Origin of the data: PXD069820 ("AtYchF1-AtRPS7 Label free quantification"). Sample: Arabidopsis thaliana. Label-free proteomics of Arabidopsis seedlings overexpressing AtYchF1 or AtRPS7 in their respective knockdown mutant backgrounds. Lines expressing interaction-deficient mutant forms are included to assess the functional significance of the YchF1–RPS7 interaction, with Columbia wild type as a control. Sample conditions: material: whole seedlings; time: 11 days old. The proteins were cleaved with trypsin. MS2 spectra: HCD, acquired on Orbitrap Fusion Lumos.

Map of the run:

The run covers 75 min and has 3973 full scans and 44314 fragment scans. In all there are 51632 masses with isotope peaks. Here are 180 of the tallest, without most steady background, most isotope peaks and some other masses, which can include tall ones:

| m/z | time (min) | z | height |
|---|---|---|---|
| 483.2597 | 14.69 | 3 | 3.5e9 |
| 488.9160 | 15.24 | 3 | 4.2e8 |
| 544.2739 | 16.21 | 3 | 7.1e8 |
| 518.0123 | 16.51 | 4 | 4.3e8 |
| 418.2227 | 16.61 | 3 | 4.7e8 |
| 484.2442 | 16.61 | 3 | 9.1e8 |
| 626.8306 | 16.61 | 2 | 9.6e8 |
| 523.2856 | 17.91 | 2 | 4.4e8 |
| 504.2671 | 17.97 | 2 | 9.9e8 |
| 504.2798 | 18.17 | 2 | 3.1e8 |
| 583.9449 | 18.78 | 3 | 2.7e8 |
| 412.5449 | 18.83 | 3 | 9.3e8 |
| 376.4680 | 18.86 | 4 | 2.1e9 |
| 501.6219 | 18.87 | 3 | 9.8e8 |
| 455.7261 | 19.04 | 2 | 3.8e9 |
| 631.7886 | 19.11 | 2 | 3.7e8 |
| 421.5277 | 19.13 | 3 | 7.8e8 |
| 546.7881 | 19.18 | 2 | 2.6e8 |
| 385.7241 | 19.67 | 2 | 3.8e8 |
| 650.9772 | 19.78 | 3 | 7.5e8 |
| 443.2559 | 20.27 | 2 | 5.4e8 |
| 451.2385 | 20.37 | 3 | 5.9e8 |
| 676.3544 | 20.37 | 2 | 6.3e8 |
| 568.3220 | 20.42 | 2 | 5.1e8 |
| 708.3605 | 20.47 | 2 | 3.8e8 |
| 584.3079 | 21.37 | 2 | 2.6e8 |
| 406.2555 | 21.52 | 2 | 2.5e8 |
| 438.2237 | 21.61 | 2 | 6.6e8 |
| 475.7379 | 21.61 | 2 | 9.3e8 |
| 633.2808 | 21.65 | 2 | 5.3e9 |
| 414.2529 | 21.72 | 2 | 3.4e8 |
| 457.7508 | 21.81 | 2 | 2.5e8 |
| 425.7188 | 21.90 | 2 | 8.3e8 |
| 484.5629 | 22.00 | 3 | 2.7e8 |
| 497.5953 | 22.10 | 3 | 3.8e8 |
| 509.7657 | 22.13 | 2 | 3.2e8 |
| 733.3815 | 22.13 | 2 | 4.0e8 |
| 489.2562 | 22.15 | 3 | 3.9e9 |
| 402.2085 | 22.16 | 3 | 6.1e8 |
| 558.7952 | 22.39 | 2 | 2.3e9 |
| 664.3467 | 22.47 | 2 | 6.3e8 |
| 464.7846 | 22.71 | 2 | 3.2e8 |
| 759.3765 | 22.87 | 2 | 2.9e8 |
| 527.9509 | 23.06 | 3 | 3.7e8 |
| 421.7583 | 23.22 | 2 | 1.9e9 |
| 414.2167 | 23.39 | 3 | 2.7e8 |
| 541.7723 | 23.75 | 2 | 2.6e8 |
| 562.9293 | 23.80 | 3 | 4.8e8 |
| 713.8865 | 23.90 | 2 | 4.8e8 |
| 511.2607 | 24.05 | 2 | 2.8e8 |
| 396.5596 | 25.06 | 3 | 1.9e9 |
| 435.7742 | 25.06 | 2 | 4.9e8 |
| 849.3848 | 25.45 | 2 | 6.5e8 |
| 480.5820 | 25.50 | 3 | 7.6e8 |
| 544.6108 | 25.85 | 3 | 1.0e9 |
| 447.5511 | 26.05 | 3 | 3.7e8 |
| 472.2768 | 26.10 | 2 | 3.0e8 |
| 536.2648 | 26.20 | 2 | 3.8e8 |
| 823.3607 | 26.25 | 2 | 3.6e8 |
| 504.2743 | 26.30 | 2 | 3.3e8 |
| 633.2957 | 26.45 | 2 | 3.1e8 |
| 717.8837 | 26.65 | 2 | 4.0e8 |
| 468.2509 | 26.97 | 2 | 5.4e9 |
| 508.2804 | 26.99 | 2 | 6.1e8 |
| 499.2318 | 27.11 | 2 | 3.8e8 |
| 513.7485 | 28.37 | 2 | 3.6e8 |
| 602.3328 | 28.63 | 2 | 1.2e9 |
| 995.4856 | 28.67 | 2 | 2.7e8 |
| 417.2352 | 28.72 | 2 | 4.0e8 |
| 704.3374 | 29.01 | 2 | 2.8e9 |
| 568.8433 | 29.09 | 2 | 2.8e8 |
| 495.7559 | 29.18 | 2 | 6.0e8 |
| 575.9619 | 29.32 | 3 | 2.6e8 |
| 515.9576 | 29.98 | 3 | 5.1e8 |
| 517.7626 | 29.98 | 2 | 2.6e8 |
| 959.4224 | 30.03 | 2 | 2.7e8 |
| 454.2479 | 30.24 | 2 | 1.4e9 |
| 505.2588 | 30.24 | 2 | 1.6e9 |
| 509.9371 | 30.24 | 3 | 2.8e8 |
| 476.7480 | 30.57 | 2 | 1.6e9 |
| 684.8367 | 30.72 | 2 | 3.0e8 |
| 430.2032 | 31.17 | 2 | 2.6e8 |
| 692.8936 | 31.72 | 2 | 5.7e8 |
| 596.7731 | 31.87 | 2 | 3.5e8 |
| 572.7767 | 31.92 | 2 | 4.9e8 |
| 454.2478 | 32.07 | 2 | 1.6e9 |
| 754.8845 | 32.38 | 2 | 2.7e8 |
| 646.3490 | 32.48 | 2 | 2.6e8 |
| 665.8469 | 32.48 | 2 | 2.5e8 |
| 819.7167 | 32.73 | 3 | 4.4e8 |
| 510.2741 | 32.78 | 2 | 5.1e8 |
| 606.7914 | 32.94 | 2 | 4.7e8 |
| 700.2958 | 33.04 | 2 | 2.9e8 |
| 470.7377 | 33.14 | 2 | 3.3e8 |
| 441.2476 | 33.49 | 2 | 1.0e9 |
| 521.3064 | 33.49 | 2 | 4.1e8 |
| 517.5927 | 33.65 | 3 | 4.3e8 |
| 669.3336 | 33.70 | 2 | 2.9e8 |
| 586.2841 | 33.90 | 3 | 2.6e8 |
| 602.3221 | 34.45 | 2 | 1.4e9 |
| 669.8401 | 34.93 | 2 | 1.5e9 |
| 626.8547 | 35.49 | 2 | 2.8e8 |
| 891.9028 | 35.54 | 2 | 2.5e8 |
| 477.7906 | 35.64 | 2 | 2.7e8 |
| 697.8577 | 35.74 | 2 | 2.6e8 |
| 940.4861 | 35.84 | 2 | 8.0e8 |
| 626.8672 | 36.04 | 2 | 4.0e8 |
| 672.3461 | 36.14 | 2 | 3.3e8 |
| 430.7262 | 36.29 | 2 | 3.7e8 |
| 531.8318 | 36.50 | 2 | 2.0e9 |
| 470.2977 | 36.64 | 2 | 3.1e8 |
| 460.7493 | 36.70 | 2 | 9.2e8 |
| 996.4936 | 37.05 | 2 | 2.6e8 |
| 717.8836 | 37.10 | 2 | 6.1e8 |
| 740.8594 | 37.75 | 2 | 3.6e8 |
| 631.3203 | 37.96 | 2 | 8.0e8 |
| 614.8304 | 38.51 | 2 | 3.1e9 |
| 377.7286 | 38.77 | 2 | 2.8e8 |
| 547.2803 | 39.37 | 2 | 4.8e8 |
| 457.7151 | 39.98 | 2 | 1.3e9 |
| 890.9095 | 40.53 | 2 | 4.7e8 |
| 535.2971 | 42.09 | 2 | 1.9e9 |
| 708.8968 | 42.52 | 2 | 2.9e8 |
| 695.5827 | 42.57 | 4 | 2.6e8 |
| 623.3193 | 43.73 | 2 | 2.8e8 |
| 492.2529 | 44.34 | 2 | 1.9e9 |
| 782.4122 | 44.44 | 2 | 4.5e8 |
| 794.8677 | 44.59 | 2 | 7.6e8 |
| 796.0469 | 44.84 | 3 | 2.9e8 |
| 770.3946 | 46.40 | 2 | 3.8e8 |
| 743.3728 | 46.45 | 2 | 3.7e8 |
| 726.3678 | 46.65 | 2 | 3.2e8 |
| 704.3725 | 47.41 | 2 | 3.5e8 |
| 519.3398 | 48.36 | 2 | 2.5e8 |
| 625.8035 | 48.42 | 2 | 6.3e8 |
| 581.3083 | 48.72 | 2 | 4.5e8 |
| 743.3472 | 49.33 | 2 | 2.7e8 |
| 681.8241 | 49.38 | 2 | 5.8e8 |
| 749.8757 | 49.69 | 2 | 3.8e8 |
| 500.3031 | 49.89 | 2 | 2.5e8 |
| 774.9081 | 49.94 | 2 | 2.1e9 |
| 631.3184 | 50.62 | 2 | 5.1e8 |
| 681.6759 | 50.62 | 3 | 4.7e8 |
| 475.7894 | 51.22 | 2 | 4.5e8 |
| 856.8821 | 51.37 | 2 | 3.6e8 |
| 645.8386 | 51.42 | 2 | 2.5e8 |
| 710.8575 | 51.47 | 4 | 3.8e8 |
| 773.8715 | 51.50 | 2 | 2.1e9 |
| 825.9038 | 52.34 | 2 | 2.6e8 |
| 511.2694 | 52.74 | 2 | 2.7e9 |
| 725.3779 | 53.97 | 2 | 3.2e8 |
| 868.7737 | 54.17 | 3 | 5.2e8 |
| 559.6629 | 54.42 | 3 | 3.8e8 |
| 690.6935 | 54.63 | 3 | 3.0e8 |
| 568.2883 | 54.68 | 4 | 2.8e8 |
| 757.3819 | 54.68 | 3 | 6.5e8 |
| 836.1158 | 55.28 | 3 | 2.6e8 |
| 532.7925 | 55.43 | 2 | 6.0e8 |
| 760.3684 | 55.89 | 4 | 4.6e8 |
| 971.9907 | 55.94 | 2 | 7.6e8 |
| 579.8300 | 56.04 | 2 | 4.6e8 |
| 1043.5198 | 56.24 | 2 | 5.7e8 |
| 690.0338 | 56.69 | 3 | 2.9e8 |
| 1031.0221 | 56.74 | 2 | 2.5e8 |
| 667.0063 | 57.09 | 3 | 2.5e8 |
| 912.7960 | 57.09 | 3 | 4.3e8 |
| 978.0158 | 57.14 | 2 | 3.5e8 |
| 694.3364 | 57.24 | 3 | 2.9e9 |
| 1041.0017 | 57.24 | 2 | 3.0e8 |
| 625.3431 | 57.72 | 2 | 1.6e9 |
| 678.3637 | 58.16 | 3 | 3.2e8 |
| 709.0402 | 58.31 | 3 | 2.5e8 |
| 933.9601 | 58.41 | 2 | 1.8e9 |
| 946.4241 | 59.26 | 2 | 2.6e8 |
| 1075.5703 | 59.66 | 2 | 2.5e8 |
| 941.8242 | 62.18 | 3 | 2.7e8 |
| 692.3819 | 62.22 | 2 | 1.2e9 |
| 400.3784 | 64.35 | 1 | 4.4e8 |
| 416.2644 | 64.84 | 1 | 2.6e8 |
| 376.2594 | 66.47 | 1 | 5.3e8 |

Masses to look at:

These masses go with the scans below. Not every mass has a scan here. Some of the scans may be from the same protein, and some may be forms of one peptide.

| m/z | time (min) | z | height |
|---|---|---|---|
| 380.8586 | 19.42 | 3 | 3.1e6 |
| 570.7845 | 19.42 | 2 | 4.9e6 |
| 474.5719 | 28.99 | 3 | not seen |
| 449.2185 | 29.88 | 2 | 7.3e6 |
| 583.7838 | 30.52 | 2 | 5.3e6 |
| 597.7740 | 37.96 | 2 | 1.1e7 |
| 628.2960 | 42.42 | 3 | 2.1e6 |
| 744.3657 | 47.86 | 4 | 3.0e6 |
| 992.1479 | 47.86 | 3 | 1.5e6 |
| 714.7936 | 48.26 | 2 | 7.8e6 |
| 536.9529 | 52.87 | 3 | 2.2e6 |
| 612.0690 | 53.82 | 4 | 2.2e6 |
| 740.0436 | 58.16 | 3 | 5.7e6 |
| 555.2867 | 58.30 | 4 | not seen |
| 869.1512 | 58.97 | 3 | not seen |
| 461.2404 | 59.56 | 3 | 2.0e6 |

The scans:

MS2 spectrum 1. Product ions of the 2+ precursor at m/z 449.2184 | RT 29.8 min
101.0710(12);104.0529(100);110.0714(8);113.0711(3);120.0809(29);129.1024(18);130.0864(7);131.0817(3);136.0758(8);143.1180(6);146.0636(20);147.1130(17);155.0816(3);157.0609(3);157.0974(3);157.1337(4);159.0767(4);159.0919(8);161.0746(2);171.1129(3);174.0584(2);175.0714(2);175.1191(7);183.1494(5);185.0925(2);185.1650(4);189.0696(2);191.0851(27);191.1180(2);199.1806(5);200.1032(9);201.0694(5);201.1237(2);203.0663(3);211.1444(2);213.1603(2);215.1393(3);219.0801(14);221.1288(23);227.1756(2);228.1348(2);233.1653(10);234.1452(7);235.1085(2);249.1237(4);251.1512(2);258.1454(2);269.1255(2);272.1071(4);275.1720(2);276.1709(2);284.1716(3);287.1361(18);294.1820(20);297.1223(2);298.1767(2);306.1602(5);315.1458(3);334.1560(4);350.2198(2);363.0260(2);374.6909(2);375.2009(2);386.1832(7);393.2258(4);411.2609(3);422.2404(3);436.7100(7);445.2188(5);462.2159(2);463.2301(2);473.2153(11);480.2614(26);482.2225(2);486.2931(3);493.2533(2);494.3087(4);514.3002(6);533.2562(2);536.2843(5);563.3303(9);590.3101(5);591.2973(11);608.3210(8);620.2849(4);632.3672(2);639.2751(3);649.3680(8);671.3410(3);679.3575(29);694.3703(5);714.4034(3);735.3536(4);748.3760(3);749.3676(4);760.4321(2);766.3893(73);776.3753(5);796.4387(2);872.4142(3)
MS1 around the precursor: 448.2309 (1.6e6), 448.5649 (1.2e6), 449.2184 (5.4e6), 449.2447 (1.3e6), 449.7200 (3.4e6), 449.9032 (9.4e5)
ID: MSAQWFK (high, 99%)
Source protein: Beta-glucosidase 44 (BGLU44, Q9LV33)
What each peak is:
* 147.11 = y1+
* 294.18 = y2+
* 480.26 = y3+
* 608.32 = y4+
* 679.36 = y5+
* 766.39 = y6+
* 219.08 = b2+
* 129.10 = y1-H2O+
* 130.09 = y1-NH3+
* 276.17 = y2-H2O+
* 463.23 = y3-NH3+
* 590.31 = y4-H2O+
* 591.30 = y4-NH3+
* 748.38 = y6-H2O+
* 749.37 = y6-NH3+
* 374.69 = y6-H2O++
* 201.07 = b2-H2O+
* 272.11 = b3-H2O+
* 191.09 = a2+
* 131.08 = int SA-CO
* 159.08 = int SA
* 200.10 = int AQ
* 269.13 = int SAQ-H2O
* 287.14 = int SAQ
* 306.16 = int WF-CO
* 315.15 = int QW
* 334.16 = int WF
* 386.18 = int AQW
* 462.22 = int QWF
* 473.22 = int SAQW
* 101.07 = immonium Q
* 104.05 = immonium M
* 120.08 = immonium F
* 159.09 = immonium W

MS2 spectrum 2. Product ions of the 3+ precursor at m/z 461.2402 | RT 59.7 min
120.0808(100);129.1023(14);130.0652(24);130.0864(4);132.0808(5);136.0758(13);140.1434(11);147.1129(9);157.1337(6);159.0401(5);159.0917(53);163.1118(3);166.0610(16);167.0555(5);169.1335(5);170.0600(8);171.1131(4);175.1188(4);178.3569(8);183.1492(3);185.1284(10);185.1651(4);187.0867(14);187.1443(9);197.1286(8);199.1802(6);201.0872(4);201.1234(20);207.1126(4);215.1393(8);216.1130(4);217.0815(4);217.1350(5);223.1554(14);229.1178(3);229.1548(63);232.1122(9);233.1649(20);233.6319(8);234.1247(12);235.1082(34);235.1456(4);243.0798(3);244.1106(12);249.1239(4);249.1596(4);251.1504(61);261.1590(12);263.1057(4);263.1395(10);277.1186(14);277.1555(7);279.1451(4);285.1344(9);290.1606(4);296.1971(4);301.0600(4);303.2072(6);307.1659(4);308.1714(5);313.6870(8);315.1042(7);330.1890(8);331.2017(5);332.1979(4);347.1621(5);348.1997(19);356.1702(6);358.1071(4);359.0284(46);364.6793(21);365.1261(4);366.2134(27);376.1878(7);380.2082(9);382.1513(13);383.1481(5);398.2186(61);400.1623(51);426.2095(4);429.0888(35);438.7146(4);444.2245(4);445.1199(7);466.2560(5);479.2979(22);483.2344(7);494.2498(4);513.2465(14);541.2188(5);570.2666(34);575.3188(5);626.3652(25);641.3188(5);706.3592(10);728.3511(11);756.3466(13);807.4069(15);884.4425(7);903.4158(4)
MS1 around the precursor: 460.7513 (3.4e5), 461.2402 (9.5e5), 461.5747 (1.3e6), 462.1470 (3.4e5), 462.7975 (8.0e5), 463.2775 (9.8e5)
ID: DFHIGWFIHPL (high, 99%)
Source protein: Beta-glucosidase 44 (BGLU44, Q9LV33)
What each peak is:
* 229.15 = y2+
* 366.21 = y3+
* 479.30 = y4+
* 626.37 = y5+
* 313.69 = y5++
* 263.11 = b2+
* 400.16 = b3+
* 513.25 = b4+
* 570.27 = b5+
* 756.35 = b6+
* 903.42 = b7+
* 382.15 = b3-H2O+
* 235.11 = a2+
* 728.35 = a6+
* 308.17 = int HIG
* 398.22 = int FHI
* 494.25 = int HIGW
* 120.08 = immonium F
* 159.09 = immonium W

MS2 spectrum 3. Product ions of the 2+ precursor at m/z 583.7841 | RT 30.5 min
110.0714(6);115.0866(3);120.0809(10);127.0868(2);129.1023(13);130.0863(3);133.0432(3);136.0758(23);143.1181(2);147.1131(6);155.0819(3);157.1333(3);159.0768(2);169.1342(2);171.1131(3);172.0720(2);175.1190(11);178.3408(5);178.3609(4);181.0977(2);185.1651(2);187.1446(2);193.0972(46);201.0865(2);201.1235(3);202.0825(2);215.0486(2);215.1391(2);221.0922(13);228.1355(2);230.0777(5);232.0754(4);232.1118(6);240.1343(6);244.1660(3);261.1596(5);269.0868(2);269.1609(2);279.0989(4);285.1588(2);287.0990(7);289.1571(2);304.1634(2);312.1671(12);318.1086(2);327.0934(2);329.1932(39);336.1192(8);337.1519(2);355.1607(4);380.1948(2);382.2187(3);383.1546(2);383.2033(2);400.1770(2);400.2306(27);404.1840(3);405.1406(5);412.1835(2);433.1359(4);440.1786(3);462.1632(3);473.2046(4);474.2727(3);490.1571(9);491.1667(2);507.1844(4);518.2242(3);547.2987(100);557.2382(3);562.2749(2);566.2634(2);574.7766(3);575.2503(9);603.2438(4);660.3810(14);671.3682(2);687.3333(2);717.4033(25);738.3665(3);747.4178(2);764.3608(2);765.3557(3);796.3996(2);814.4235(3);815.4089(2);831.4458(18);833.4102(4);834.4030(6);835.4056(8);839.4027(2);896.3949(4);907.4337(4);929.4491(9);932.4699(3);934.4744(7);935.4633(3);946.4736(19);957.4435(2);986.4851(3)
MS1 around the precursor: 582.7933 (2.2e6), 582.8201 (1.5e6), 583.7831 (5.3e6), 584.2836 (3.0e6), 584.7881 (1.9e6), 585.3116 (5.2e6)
ID: GYDNGIFAPGR (high, 99%)
Source protein: Beta-glucosidase 44 (BGLU44, Q9LV33) (or a close relative)
What each peak is:
* 175.12 = y1+
* 329.19 = y3+
* 400.23 = y4+
* 547.30 = y5+
* 660.38 = y6+
* 717.40 = y7+
* 831.45 = y8+
* 946.47 = y9+
* 221.09 = b2+
* 336.12 = b3+
* 507.18 = b5+
* 312.17 = y3-NH3+
* 382.22 = y4-H2O+
* 383.20 = y4-NH3+
* 814.42 = y8-NH3+
* 929.45 = y9-NH3+
* 318.11 = b3-H2O+
* 433.14 = b4-NH3+
* 490.16 = b5-NH3+
* 603.24 = b6-NH3+
* 193.10 = a2+
* 574.78 = parent-H2O++
* 127.09 = int PG-CO
* 143.12 = int GI-CO
* 155.08 = int PG
* 171.11 = int GI
* 172.07 = int NG
* 202.08 = int DN-CO
* 230.08 = int DN
* 261.16 = int IF
* 279.10 = int YD
* 287.10 = int DNG
* 120.08 = immonium F
* 136.08 = immonium Y

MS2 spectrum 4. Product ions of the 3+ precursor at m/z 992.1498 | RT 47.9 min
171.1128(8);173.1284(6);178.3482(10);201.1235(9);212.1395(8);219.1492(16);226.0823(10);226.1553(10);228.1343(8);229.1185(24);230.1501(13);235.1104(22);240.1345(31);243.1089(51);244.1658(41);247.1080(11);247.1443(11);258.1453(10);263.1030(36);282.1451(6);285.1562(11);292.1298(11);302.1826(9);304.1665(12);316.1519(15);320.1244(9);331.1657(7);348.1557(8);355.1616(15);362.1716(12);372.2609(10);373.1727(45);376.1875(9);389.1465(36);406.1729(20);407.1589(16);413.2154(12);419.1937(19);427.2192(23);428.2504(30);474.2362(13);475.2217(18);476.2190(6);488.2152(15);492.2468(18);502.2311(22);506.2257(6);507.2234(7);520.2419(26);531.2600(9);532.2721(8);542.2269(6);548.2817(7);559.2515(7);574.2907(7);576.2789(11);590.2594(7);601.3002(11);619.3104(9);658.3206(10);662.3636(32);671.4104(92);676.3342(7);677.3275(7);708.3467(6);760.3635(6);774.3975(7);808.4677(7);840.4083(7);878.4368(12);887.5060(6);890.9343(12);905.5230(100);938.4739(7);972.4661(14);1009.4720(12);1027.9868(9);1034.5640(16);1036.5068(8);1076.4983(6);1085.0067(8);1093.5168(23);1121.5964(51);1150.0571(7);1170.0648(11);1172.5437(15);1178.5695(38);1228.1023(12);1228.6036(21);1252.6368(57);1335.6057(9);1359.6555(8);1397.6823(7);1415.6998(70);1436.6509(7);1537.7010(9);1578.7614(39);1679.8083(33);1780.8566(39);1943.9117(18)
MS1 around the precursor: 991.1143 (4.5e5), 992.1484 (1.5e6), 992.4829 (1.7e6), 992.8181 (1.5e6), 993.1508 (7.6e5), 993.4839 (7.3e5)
ID: GSIDFVGINQYTTYYMSEPHPTTKPK (high, 99%)
Source protein: Beta-glucosidase 44 (BGLU44, Q9LV33)
What each peak is:
* 244.17 = y2+
* 372.26 = y3+
* 671.41 = y6+
* 808.47 = y7+
* 905.52 = y8+
* 1034.56 = y9+
* 1121.60 = y10+
* 1252.64 = y11+
* 1415.70 = y12+
* 708.35 = y12++
* 1578.76 = y13+
* 1679.81 = y14+
* 840.41 = y14++
* 1780.86 = y15+
* 890.93 = y15++
* 1943.91 = y16+
* 972.47 = y16++
* 1093.52 = y18++
* 1150.06 = y19++
* 1178.57 = y20++
* 1228.10 = y21++
* 258.15 = b3+
* 373.17 = b4+
* 520.24 = b5+
* 619.31 = b6+
* 676.33 = b7+
* 226.16 = y2-H2O+
* 887.51 = y8-H2O+
* 1397.68 = y12-H2O+
* 1027.99 = y17-NH3++
* 1085.01 = y18-NH3++
* 1170.06 = y20-NH3++
* 240.13 = b3-H2O+
* 355.16 = b4-H2O+
* 502.23 = b5-H2O+
* 601.30 = b6-H2O+
* 658.32 = b7-H2O+
* 230.15 = a3+
* 492.25 = a5+
* 171.11 = int GI
* 173.13 = int SI-CO
* 201.12 = int SI
* 219.15 = int FV-CO
* 228.13 = int IN
* 229.12 = int ID
* 235.11 = int DF-CO
* 243.11 = int NQ
* 247.14 = int FV
* 263.10 = int DF
* 285.16 = int GIN
* 292.13 = int QY
* 304.17 = int FVG
* 316.15 = int SID
* 362.17 = int DFV
* 376.19 = int IDF
* 406.17 = int NQY
* 413.22 = int GINQ
* 419.19 = int DFVG
* 428.25 = int PTTK
* 507.22 = int NQYT
* 662.36 = int PHPTTK
* 1228.60 = y21++ isotope

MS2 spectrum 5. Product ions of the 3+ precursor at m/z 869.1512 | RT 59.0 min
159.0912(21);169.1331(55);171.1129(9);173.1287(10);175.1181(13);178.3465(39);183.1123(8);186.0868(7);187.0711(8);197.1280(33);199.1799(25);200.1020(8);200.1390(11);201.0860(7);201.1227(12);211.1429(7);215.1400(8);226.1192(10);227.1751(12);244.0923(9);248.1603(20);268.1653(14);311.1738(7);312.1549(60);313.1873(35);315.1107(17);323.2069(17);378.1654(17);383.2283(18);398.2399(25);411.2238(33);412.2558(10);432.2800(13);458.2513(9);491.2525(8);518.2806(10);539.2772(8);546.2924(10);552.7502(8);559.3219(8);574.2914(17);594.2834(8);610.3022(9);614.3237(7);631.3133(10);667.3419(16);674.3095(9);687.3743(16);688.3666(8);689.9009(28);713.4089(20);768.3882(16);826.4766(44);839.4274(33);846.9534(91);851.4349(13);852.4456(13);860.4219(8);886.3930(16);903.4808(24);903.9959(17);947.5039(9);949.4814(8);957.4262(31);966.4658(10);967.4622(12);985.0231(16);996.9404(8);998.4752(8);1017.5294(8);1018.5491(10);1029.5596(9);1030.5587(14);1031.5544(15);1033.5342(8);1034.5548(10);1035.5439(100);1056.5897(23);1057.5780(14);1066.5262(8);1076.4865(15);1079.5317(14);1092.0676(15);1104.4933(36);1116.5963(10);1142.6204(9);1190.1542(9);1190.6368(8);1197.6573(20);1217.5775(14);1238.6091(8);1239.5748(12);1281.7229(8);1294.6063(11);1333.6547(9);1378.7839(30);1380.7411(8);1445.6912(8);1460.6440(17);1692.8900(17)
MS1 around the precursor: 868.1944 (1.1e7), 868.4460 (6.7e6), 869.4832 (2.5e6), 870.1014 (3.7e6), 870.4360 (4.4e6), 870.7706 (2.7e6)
ID: LIPVDVYLPGC(+57.02)PPKPEAVIDAITK (fairly high, 90%)
Source protein: NAD(P)H-quinone oxidoreductase subunit K, chloroplastic (ndhK, P56756)
What each peak is:
* 248.16 = y2+
* 432.28 = y4+
* 1056.59 = y10+
* 1281.72 = y12+
* 1378.78 = y13+
* 689.90 = y13++
* 1692.89 = y16+
* 846.95 = y16++
* 903.48 = y17++
* 985.02 = y18++
* 1034.55 = y19++
* 1092.07 = y20++
* 227.18 = b2+
* 199.18 = a2+
* 268.17 = int LPG
* 312.15 = int PVD
* 315.11 = int PGC(+57.02)
* 323.21 = int PPK
* 378.17 = int DVY
* 411.22 = int PVDV

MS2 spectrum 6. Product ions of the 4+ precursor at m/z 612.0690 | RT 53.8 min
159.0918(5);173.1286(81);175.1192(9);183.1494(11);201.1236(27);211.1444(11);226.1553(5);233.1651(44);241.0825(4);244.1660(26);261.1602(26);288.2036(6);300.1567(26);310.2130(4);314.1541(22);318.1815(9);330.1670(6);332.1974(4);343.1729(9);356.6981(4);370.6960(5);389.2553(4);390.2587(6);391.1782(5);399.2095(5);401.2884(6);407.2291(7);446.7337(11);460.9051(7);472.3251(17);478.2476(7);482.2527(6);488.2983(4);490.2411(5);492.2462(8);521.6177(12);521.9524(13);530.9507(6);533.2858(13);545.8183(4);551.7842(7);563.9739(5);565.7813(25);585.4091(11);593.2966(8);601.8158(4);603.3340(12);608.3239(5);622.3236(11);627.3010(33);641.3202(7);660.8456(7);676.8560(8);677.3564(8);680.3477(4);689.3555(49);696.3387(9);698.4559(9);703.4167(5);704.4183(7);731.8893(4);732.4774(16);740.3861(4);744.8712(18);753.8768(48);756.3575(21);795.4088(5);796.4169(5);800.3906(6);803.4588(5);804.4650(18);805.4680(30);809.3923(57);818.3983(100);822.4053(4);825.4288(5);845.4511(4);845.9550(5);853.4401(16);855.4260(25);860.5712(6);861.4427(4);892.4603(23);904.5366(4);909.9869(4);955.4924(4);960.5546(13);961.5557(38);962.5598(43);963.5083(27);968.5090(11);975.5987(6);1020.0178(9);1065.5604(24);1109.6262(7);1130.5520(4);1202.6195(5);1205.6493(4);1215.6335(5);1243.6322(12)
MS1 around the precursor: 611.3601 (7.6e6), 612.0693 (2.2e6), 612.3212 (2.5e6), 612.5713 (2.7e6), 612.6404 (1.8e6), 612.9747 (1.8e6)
ID: ARDFHIGWFIHPLVYGEYPK (high, 99%)
Source protein: Beta-glucosidase 44 (BGLU44, Q9LV33)
What each peak is:
* 244.17 = y2+
* 407.23 = y3+
* 593.30 = y5+
* 756.36 = y6+
* 855.43 = y7+
* 968.51 = y8+
* 1065.56 = y9+
* 533.29 = y9++
* 1202.62 = y10+
* 601.82 = y10++
* 731.89 = y12++
* 853.44 = y14++
* 909.99 = y15++
* 343.17 = b3+
* 490.24 = b4+
* 627.30 = b5+
* 314.15 = b5++
* 740.39 = b6+
* 370.70 = b6++
* 399.21 = b7++
* 492.25 = b8++
* 1130.55 = b9+
* 565.78 = b9++
* 1243.63 = b10+
* 622.32 = b10++
* 460.91 = b11+++
* 530.95 = b13+++
* 845.45 = b14++
* 563.97 = b14+++
* 955.49 = b16++
* 1020.02 = b17++
* 680.35 = b17+++
* 226.16 = y2-H2O+
* 310.21 = int PLV
* 391.18 = int GWF
* 159.09 = immonium W
* 845.96 = b14++ isotope
Likely also present: SLEEGDDDDKFLALLR (3+, m/z 612.64): y1+ 175.12, b2+ 201.12, y2+ 288.20, b3+ 330.17, y3+ 401.29, y4+ 472.33, y5+ 585.41, y6+ 732.48, y7+ 860.57, y8+ 975.60, y10+ 1205.65

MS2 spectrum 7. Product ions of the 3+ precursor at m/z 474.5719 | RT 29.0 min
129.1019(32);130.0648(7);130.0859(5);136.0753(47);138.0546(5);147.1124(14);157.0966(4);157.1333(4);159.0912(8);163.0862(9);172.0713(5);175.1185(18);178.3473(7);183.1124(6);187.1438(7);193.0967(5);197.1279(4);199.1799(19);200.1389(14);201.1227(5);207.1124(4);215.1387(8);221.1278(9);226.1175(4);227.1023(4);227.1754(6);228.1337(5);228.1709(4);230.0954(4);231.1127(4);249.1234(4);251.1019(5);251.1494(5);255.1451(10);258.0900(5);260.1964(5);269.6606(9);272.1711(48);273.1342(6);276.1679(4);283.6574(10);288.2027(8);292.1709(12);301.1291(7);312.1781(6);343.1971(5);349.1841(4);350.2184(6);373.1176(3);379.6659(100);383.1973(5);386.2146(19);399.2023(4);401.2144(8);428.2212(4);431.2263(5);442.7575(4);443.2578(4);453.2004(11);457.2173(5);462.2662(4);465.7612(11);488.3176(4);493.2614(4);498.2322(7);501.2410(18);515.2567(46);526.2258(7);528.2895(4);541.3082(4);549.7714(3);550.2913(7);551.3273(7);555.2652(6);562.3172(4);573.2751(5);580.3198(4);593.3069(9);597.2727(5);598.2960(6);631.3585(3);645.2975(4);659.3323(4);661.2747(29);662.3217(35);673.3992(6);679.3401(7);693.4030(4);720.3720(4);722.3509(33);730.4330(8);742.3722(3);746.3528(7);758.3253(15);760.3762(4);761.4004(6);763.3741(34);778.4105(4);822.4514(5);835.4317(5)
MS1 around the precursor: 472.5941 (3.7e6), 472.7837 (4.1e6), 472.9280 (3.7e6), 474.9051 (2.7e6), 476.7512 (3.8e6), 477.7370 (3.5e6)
ID: VKNWMTFNEPR (high, 99%)
Source protein: Beta-glucosidase 44 (BGLU44, Q9LV33) (or a close relative)
What each peak is:
* 175.12 = y1+
* 272.17 = y2+
* 401.21 = y3+
* 515.26 = y4+
* 662.32 = y5+
* 763.37 = y6+
* 228.17 = b2+
* 528.29 = b4+
* 659.33 = b5+
* 760.38 = b6+
* 255.15 = y2-NH3+
* 383.20 = y3-H2O+
* 498.23 = y4-NH3+
* 249.12 = y4-H2O++
* 645.30 = y5-NH3+
* 746.35 = y6-NH3+
* 742.37 = b6-H2O+
* 159.09 = immonium W

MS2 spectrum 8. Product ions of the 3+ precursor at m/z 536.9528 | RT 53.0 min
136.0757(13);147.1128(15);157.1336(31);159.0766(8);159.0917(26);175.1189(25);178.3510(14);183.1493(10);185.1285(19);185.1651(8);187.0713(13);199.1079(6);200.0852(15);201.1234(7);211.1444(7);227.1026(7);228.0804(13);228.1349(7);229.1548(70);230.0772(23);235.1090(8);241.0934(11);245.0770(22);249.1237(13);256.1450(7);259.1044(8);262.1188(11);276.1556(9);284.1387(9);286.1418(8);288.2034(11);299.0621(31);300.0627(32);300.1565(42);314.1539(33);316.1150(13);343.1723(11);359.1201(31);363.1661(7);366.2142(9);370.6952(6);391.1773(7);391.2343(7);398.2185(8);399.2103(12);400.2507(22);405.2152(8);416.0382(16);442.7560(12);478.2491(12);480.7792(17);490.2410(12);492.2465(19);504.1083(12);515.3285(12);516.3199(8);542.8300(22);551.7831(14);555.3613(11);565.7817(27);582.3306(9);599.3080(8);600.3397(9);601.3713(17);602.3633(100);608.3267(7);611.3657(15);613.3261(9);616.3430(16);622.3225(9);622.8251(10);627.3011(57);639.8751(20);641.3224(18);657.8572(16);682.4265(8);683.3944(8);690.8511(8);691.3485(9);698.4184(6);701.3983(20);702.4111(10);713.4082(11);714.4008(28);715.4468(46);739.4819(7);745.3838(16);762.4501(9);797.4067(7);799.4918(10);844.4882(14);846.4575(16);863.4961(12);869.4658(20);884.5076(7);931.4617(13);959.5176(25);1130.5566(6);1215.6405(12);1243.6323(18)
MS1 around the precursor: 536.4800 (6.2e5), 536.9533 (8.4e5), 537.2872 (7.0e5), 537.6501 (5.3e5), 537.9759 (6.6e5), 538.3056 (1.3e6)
Compared with scan 2, this peptide measures about 227.14 Da heavier. The peaks in common include scan 2's y2+ and y3+. Shifted by that mass: that scan's b2+ to 490.24 (b4+ here), b3+ to 627.30 (b5+ here), b5+ to 797.41 (b7+ here), b7+ to 1130.56 (b9+ here).
ID: ARDFHIGWFIHPL (high, 99%)
Source protein: Beta-glucosidase 44 (BGLU44, Q9LV33)
What each peak is:
* 229.15 = y2+
* 366.21 = y3+
* 869.47 = y7+
* 343.17 = b3+
* 490.24 = b4+
* 627.30 = b5+
* 314.15 = b5++
* 370.70 = b6++
* 797.41 = b7+
* 399.21 = b7++
* 492.25 = b8++
* 1130.56 = b9+
* 565.78 = b9++
* 1243.63 = b10+
* 622.32 = b10++
* 690.85 = b11++
* 211.14 = y2-H2O+
* 599.31 = a5+
* 1215.64 = a10+
* 391.18 = int GWF
* 398.22 = int FHI
* 159.09 = immonium W
* 622.83 = b10++ isotope
* 691.35 = b11++ isotope

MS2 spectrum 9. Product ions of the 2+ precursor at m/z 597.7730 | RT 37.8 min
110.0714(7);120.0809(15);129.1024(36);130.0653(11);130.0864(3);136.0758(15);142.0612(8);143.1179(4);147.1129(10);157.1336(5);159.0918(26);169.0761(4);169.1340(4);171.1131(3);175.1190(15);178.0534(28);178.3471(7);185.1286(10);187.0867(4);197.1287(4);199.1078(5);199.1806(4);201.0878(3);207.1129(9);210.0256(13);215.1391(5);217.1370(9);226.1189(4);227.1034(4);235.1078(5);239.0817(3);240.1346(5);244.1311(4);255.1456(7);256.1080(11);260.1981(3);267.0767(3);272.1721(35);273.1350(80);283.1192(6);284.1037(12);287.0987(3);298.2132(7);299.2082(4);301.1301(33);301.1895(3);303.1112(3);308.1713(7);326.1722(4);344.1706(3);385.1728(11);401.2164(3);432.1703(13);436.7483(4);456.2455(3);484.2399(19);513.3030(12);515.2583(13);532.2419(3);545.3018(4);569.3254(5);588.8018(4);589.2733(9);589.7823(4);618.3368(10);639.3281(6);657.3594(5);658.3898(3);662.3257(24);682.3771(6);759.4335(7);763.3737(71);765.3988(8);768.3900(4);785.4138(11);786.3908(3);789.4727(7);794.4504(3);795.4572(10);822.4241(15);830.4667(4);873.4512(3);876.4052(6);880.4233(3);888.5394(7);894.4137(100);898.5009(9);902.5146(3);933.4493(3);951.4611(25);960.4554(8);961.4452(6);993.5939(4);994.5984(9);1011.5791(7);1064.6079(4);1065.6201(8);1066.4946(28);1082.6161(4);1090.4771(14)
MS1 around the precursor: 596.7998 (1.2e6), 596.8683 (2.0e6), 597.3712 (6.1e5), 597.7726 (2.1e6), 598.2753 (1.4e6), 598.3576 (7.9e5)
Against scan 7, this peptide measures about 227.16 Da lighter. Recurring here: scan 7's y1+, y2+, y3+, y4+, y5+ and y6+. Moved by the same mass: that scan's b4+ to 301.13 (b2+ here), b5+ to 432.17 (b3+ here).
ID: NWMTFNEPR (high, 99%)
Source protein: Beta-glucosidase 44 (BGLU44, Q9LV33) (or a close relative)
What each peak is:
* 175.12 = y1+
* 272.17 = y2+
* 401.22 = y3+
* 515.26 = y4+
* 662.33 = y5+
* 763.37 = y6+
* 894.41 = y7+
* 301.13 = b2+
* 432.17 = b3+
* 255.15 = y2-NH3+
* 876.41 = y7-H2O+
* 532.24 = y8-NH3++
* 283.12 = b2-H2O+
* 284.10 = b2-NH3+
* 273.14 = a2+
* 199.11 = int EP-CO
* 227.10 = int EP
* 120.08 = immonium F
* 159.09 = immonium W
Likely also present: IALLQQVEGPK (2+, m/z 598.36): y1+ 147.11, b2+ 185.13, b3+ 298.21, y3+ 301.19, y6+ 657.36, y7+ 785.41, y8+ 898.50, y9+ 1011.58, y10+ 1082.62

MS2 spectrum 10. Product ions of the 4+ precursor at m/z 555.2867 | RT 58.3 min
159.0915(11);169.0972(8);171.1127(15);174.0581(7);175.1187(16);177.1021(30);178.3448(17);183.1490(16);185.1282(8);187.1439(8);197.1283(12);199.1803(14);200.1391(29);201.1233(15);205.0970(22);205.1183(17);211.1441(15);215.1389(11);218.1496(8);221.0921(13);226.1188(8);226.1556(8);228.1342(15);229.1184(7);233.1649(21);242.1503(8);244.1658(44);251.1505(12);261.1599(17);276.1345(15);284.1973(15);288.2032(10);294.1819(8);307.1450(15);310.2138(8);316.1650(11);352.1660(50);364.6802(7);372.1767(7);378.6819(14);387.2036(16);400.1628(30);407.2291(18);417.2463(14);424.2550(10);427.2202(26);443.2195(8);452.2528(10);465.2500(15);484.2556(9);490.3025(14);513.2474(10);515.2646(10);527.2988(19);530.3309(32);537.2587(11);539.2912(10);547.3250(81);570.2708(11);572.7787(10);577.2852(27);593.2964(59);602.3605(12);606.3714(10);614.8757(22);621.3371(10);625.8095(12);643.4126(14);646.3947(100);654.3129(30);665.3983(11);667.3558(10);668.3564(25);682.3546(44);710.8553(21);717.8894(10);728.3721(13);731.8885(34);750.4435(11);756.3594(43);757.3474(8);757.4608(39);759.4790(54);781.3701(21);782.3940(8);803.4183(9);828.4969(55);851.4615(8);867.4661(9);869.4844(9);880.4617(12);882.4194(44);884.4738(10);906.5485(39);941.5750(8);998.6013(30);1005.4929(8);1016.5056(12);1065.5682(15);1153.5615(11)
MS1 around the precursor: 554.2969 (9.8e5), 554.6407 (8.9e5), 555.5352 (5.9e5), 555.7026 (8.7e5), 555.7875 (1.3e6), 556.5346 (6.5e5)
Against scan 6, this peptide measures about 227.13 Da lighter. Recurring here: that scan's y2+, y3+, y5+ and y9+. Shifted by that mass, divided by the ion's charge: scan 6's b5+ to 400.16 (b3+ here), b6+ to 513.25 (b4+ here), b8++ to 378.68 (b6++ here), b10+ to 1016.51 (b8+ here), b14++ to 731.89 (b12++ here).
ID: DFHIGWFIHPLVYGEYPK (high, 99%)
Source protein: Beta-glucosidase 44 (BGLU44, Q9LV33)
What each peak is:
* 244.17 = y2+
* 407.23 = y3+
* 593.30 = y5+
* 1065.57 = y9+
* 400.16 = b3+
* 513.25 = b4+
* 570.27 = b5+
* 378.68 = b6++
* 1016.51 = b8+
* 1153.56 = b9+
* 577.29 = b9++
* 625.81 = b10++
* 682.35 = b11++
* 731.89 = b12++
* 226.16 = y2-H2O+
* 310.21 = int PLV
* 159.09 = immonium W

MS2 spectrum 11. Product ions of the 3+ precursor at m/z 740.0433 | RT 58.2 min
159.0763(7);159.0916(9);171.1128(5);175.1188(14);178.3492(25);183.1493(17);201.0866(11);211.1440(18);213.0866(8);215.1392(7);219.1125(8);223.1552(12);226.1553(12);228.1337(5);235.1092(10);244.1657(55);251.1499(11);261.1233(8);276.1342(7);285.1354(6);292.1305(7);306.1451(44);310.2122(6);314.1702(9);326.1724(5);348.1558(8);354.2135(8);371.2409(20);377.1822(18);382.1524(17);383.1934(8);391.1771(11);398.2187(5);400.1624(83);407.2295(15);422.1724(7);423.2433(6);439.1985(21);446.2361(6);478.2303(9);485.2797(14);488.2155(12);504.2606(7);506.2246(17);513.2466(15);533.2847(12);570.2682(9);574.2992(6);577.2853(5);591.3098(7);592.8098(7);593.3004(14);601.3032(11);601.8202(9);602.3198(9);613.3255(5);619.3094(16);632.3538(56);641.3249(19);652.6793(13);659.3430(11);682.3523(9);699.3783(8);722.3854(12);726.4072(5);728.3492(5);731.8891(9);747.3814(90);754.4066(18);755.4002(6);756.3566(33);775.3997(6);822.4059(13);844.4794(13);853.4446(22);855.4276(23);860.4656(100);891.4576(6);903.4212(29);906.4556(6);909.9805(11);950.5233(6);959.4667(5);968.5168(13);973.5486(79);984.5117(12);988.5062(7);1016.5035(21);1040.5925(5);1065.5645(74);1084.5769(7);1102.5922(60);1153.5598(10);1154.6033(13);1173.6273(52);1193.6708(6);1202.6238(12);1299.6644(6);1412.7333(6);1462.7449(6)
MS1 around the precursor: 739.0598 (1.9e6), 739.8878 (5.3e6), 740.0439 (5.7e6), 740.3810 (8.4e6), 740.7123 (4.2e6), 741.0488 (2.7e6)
Same neutral mass as scan 10, in a different charge state and at about the same time. Shared peaks include scan 10's b9+, b9++, b11++, b12++, y2+, y3+, y5+ and y9+.
ID: DFHIGWFIHPLVYGEYPK (high, 99%)
Source protein: Beta-glucosidase 44 (BGLU44, Q9LV33)
What each peak is:
* 244.17 = y2+
* 407.23 = y3+
* 593.30 = y5+
* 855.43 = y7+
* 968.52 = y8+
* 1065.56 = y9+
* 533.28 = y9++
* 1202.62 = y10+
* 601.82 = y10++
* 853.44 = y14++
* 909.98 = y15++
* 652.68 = y16+++
* 400.16 = b3+
* 513.25 = b4+
* 570.27 = b5+
* 756.36 = b6+
* 903.42 = b7+
* 1016.50 = b8+
* 1153.56 = b9+
* 577.29 = b9++
* 682.35 = b11++
* 731.89 = b12++
* 906.46 = b15++
* 226.16 = y2-H2O+
* 592.81 = y10-H2O++
* 382.15 = b3-H2O+
* 235.11 = a2+
* 728.35 = a6+
* 988.51 = a8+
* 310.21 = int PLV
* 391.18 = int GWF
* 398.22 = int FHI
* 504.26 = int IGWF
* 659.34 = int PLVYGE
* 159.09 = immonium W
* 602.32 = y10++ isotope

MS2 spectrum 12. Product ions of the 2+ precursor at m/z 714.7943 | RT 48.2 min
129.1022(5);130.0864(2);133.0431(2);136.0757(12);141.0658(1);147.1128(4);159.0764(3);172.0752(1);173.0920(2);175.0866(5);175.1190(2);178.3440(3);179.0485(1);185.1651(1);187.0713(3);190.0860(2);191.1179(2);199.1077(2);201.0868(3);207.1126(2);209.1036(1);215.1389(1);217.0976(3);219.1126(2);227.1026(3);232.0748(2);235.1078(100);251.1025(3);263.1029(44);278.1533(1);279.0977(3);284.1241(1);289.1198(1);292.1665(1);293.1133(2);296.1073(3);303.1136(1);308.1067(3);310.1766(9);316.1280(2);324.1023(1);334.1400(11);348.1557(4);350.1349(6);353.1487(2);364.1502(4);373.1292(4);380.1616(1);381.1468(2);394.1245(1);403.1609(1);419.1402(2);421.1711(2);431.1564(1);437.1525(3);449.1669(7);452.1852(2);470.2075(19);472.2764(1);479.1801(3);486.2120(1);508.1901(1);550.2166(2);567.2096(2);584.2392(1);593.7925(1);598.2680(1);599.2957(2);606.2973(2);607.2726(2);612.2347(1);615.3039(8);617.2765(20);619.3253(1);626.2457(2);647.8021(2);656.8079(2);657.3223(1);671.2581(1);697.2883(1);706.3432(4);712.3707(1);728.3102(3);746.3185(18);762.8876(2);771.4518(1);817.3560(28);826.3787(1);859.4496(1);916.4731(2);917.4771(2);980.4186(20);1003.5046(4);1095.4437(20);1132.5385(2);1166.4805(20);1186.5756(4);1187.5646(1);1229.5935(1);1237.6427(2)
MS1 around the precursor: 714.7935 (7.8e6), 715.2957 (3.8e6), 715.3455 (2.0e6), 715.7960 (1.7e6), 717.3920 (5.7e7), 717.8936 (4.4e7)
ID: DFADYAEFC(+57.02)YK (high, 99%)
Source protein: Beta-glucosidase 44 (BGLU44, Q9LV33)
What each peak is:
* 147.11 = y1+
* 310.18 = y2+
* 470.21 = y3+
* 617.28 = y4+
* 746.32 = y5+
* 817.36 = y6+
* 980.42 = y7+
* 1095.44 = y8+
* 1166.48 = y9+
* 263.10 = b2+
* 334.14 = b3+
* 449.17 = b4+
* 612.23 = b5+
* 129.10 = y1-H2O+
* 130.09 = y1-NH3+
* 292.17 = y2-H2O+
* 728.31 = y5-H2O+
* 316.13 = b3-H2O+
* 431.16 = b4-H2O+
* 235.11 = a2+
* 421.17 = a4+
* 584.24 = a5+
* 159.08 = int AD-CO
* 173.09 = int AE-CO
* 187.07 = int AD
* 191.12 = int FA-CO
* 201.09 = int AE
* 219.11 = int FA
* 251.10 = int DY-CO
* 279.10 = int DY
* 296.11 = int C(+57.02)Y-CO
* 308.11 = int FC(+57.02)
* 324.10 = int C(+57.02)Y
* 348.16 = int AEF
* 350.13 = int ADY
* 364.15 = int YAE
* 419.14 = int EFC(+57.02)-H2O
* 437.15 = int EFC(+57.02)
* 479.18 = int DYAE
* 508.19 = int AEFC(+57.02)
* 133.04 = immonium C(cam)
* 136.08 = immonium Y

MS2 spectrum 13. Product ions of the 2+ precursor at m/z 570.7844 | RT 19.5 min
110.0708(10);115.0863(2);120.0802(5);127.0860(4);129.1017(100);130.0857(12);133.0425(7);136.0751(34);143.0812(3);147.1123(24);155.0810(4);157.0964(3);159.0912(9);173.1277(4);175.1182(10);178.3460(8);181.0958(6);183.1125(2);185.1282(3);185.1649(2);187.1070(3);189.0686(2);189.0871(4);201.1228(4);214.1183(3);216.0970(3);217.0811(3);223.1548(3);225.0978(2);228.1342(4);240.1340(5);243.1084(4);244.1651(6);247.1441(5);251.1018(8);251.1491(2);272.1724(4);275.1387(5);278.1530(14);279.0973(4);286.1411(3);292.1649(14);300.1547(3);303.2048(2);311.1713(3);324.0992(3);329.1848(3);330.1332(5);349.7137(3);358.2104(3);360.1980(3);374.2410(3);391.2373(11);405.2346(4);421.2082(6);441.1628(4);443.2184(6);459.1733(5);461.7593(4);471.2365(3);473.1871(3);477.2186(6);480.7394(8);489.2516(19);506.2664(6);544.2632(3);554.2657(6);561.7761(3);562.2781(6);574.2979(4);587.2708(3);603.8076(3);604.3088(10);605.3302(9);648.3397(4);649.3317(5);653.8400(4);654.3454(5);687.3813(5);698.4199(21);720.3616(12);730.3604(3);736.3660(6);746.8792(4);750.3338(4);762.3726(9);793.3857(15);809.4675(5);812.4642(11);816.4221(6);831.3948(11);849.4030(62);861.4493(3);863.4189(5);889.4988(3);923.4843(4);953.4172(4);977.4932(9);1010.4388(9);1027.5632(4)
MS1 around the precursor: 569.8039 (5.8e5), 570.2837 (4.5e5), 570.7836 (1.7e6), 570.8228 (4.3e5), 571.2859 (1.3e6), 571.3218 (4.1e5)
ID: YKEDVDLMK (high, 99%)
Source protein: Beta-glucosidase 44 (BGLU44, Q9LV33)
What each peak is:
* 147.11 = y1+
* 278.15 = y2+
* 391.24 = y3+
* 506.27 = y4+
* 605.33 = y5+
* 720.36 = y6+
* 849.40 = y7+
* 977.49 = y8+
* 489.25 = y8++
* 292.16 = b2+
* 421.21 = b3+
* 750.33 = b6+
* 863.42 = b7+
* 129.10 = y1-H2O+
* 130.09 = y1-NH3+
* 831.39 = y7-H2O+
* 480.74 = y8-NH3++
* 275.14 = b2-NH3+
* 561.78 = parent-H2O++
* 562.28 = parent-NH3++
* 459.17 = int EDVD
* 136.08 = immonium Y
Likely also present: LSQNPNLAGVK (2+, m/z 570.82): b2+ 201.12, y3+ 303.20, b3+ 329.18, y4+ 374.24, y7+ 698.42, y8+ 812.46

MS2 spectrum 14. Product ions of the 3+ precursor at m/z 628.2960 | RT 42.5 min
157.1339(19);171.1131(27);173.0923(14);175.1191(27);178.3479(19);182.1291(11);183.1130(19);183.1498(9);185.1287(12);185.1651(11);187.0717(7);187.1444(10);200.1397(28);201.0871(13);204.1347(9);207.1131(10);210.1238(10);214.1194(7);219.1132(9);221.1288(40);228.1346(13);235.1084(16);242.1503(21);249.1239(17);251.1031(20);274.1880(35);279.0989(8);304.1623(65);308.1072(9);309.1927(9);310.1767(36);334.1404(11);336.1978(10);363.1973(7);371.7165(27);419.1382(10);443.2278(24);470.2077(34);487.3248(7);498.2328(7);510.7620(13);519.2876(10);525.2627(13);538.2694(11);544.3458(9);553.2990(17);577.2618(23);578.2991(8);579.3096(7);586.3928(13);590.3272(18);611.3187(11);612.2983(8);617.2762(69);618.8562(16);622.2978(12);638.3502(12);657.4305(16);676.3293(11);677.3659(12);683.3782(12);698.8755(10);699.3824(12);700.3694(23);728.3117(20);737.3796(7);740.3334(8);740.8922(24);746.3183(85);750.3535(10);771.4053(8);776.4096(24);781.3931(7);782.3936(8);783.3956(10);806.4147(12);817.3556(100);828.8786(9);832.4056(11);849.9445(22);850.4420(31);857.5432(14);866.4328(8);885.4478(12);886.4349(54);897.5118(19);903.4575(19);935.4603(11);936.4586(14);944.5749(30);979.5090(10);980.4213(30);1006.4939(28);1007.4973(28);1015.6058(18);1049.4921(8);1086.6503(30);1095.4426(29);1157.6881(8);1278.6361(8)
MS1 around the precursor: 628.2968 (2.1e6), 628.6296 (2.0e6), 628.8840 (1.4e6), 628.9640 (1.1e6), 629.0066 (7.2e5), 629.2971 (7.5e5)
Relative to scan 12, the neutral mass is about 454.29 Da heavier. Recurring here: scan 12's y2+, y3+, y4+, y5+, y6+, y7+ and y8+. Shifted by that mass: that scan's b4+ to 903.46 (b8+ here).
ID: QVVKDFADYAEFC(+57.02)YK (high, 99%)
Source protein: Beta-glucosidase 44 (BGLU44, Q9LV33)
What each peak is:
* 310.18 = y2+
* 470.21 = y3+
* 617.28 = y4+
* 746.32 = y5+
* 817.36 = y6+
* 980.42 = y7+
* 1095.44 = y8+
* 228.13 = b2+
* 903.46 = b8+
* 728.31 = y5-H2O+
* 210.12 = b2-H2O+
* 309.19 = b3-H2O+
* 553.30 = b5-NH3+
* 699.38 = b6-H2O+
* 700.37 = b6-NH3+
* 771.41 = b7-NH3+
* 885.45 = b8-H2O+
* 886.43 = b8-NH3+
* 443.23 = b8-H2O++
* 1049.49 = b9-NH3+
* 200.14 = a2+
* 622.30 = parent-H2O+++
* 334.14 = int DFA

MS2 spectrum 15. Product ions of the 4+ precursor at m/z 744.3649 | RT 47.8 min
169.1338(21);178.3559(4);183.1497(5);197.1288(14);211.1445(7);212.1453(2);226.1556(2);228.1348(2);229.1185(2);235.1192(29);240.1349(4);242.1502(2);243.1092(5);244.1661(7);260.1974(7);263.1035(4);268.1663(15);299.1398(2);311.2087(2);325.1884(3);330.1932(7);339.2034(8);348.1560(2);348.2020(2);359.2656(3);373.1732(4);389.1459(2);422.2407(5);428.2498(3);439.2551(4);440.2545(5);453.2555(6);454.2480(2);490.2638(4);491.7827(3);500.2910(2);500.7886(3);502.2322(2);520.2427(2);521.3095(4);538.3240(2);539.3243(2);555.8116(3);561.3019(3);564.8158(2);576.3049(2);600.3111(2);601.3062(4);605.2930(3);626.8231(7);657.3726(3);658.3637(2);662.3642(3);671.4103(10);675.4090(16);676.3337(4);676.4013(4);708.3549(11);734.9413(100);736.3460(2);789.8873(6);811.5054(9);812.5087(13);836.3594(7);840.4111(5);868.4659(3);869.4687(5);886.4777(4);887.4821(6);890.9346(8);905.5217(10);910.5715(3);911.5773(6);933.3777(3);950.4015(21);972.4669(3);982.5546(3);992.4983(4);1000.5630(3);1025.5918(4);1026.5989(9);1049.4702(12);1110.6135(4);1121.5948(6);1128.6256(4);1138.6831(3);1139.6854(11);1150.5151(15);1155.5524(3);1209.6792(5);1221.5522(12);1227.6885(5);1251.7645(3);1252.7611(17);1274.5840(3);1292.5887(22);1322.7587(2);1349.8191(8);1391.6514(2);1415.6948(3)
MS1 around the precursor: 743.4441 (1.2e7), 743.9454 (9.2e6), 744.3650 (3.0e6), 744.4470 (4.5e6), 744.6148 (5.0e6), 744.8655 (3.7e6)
The same neutral mass as scan 4, at another charge and at about the same time. Recurring here: that scan's y6+, y8+, y10+, y12+, y12++, y14++, y15++ and y16++.
ID: GSIDFVGINQYTTYYMSEPHPTTKPK (high, 99%)
Source protein: Beta-glucosidase 44 (BGLU44, Q9LV33)
What each peak is:
* 244.17 = y2+
* 671.41 = y6+
* 905.52 = y8+
* 1121.59 = y10+
* 561.30 = y10++
* 626.82 = y11++
* 1415.69 = y12+
* 708.35 = y12++
* 789.89 = y13++
* 840.41 = y14++
* 890.93 = y15++
* 972.47 = y16++
* 373.17 = b4+
* 520.24 = b5+
* 676.33 = b7+
* 226.16 = y2-H2O+
* 240.13 = b3-H2O+
* 502.23 = b5-H2O+
Likely also present: HPLIDVPNLQVIK (2+, m/z 743.44): b2+ 235.12, y2+ 260.20, b3+ 348.20, y3+ 359.27, y7+ 811.51, b8+ 886.48, y8+ 910.57, y10+ 1138.68, y11+ 1251.76

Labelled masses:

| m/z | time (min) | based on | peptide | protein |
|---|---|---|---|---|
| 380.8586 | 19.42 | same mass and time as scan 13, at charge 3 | YKEDVDLMK | BGLU44 |
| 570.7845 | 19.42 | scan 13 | YKEDVDLMK | BGLU44 |
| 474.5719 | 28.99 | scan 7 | VKNWMTFNEPR | BGLU44 (or a close relative) |
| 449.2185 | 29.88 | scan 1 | MSAQWFK | BGLU44 |
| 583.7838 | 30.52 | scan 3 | GYDNGIFAPGR | BGLU44 (or a close relative) |
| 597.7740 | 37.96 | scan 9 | NWMTFNEPR | BGLU44 (or a close relative) |
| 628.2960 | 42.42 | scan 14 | QVVKDFADYAEFC(+57.02)YK | BGLU44 |
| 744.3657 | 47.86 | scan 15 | GSIDFVGINQYTTYYMSEPHPTTKPK | BGLU44 |
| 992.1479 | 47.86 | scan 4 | GSIDFVGINQYTTYYMSEPHPTTKPK | BGLU44 |
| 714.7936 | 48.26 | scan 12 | DFADYAEFC(+57.02)YK | BGLU44 |
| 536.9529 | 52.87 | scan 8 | ARDFHIGWFIHPL | BGLU44 |
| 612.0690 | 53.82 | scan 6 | ARDFHIGWFIHPLVYGEYPK | BGLU44 |
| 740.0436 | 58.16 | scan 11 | DFHIGWFIHPLVYGEYPK | BGLU44 |
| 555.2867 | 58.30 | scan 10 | DFHIGWFIHPLVYGEYPK | BGLU44 |
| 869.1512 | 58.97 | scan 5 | LIPVDVYLPGC(+57.02)PPKPEAVIDAITK | ndhK |
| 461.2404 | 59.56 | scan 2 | DFHIGWFIHPL | BGLU44 |

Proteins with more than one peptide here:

- Scans 1, 2, 3, 4, 6, 7, 8, 9, 10, 11, 12, 13, 14 and 15: 12 peptides of Beta-glucosidase 44 (BGLU44, Q9LV33). These scans cover residues 99-107, 177-191, 197-207, 213-223, 295-314, 337-362 and 498-504 of its 512 residues. 3 of the peptides could also come from a close relative.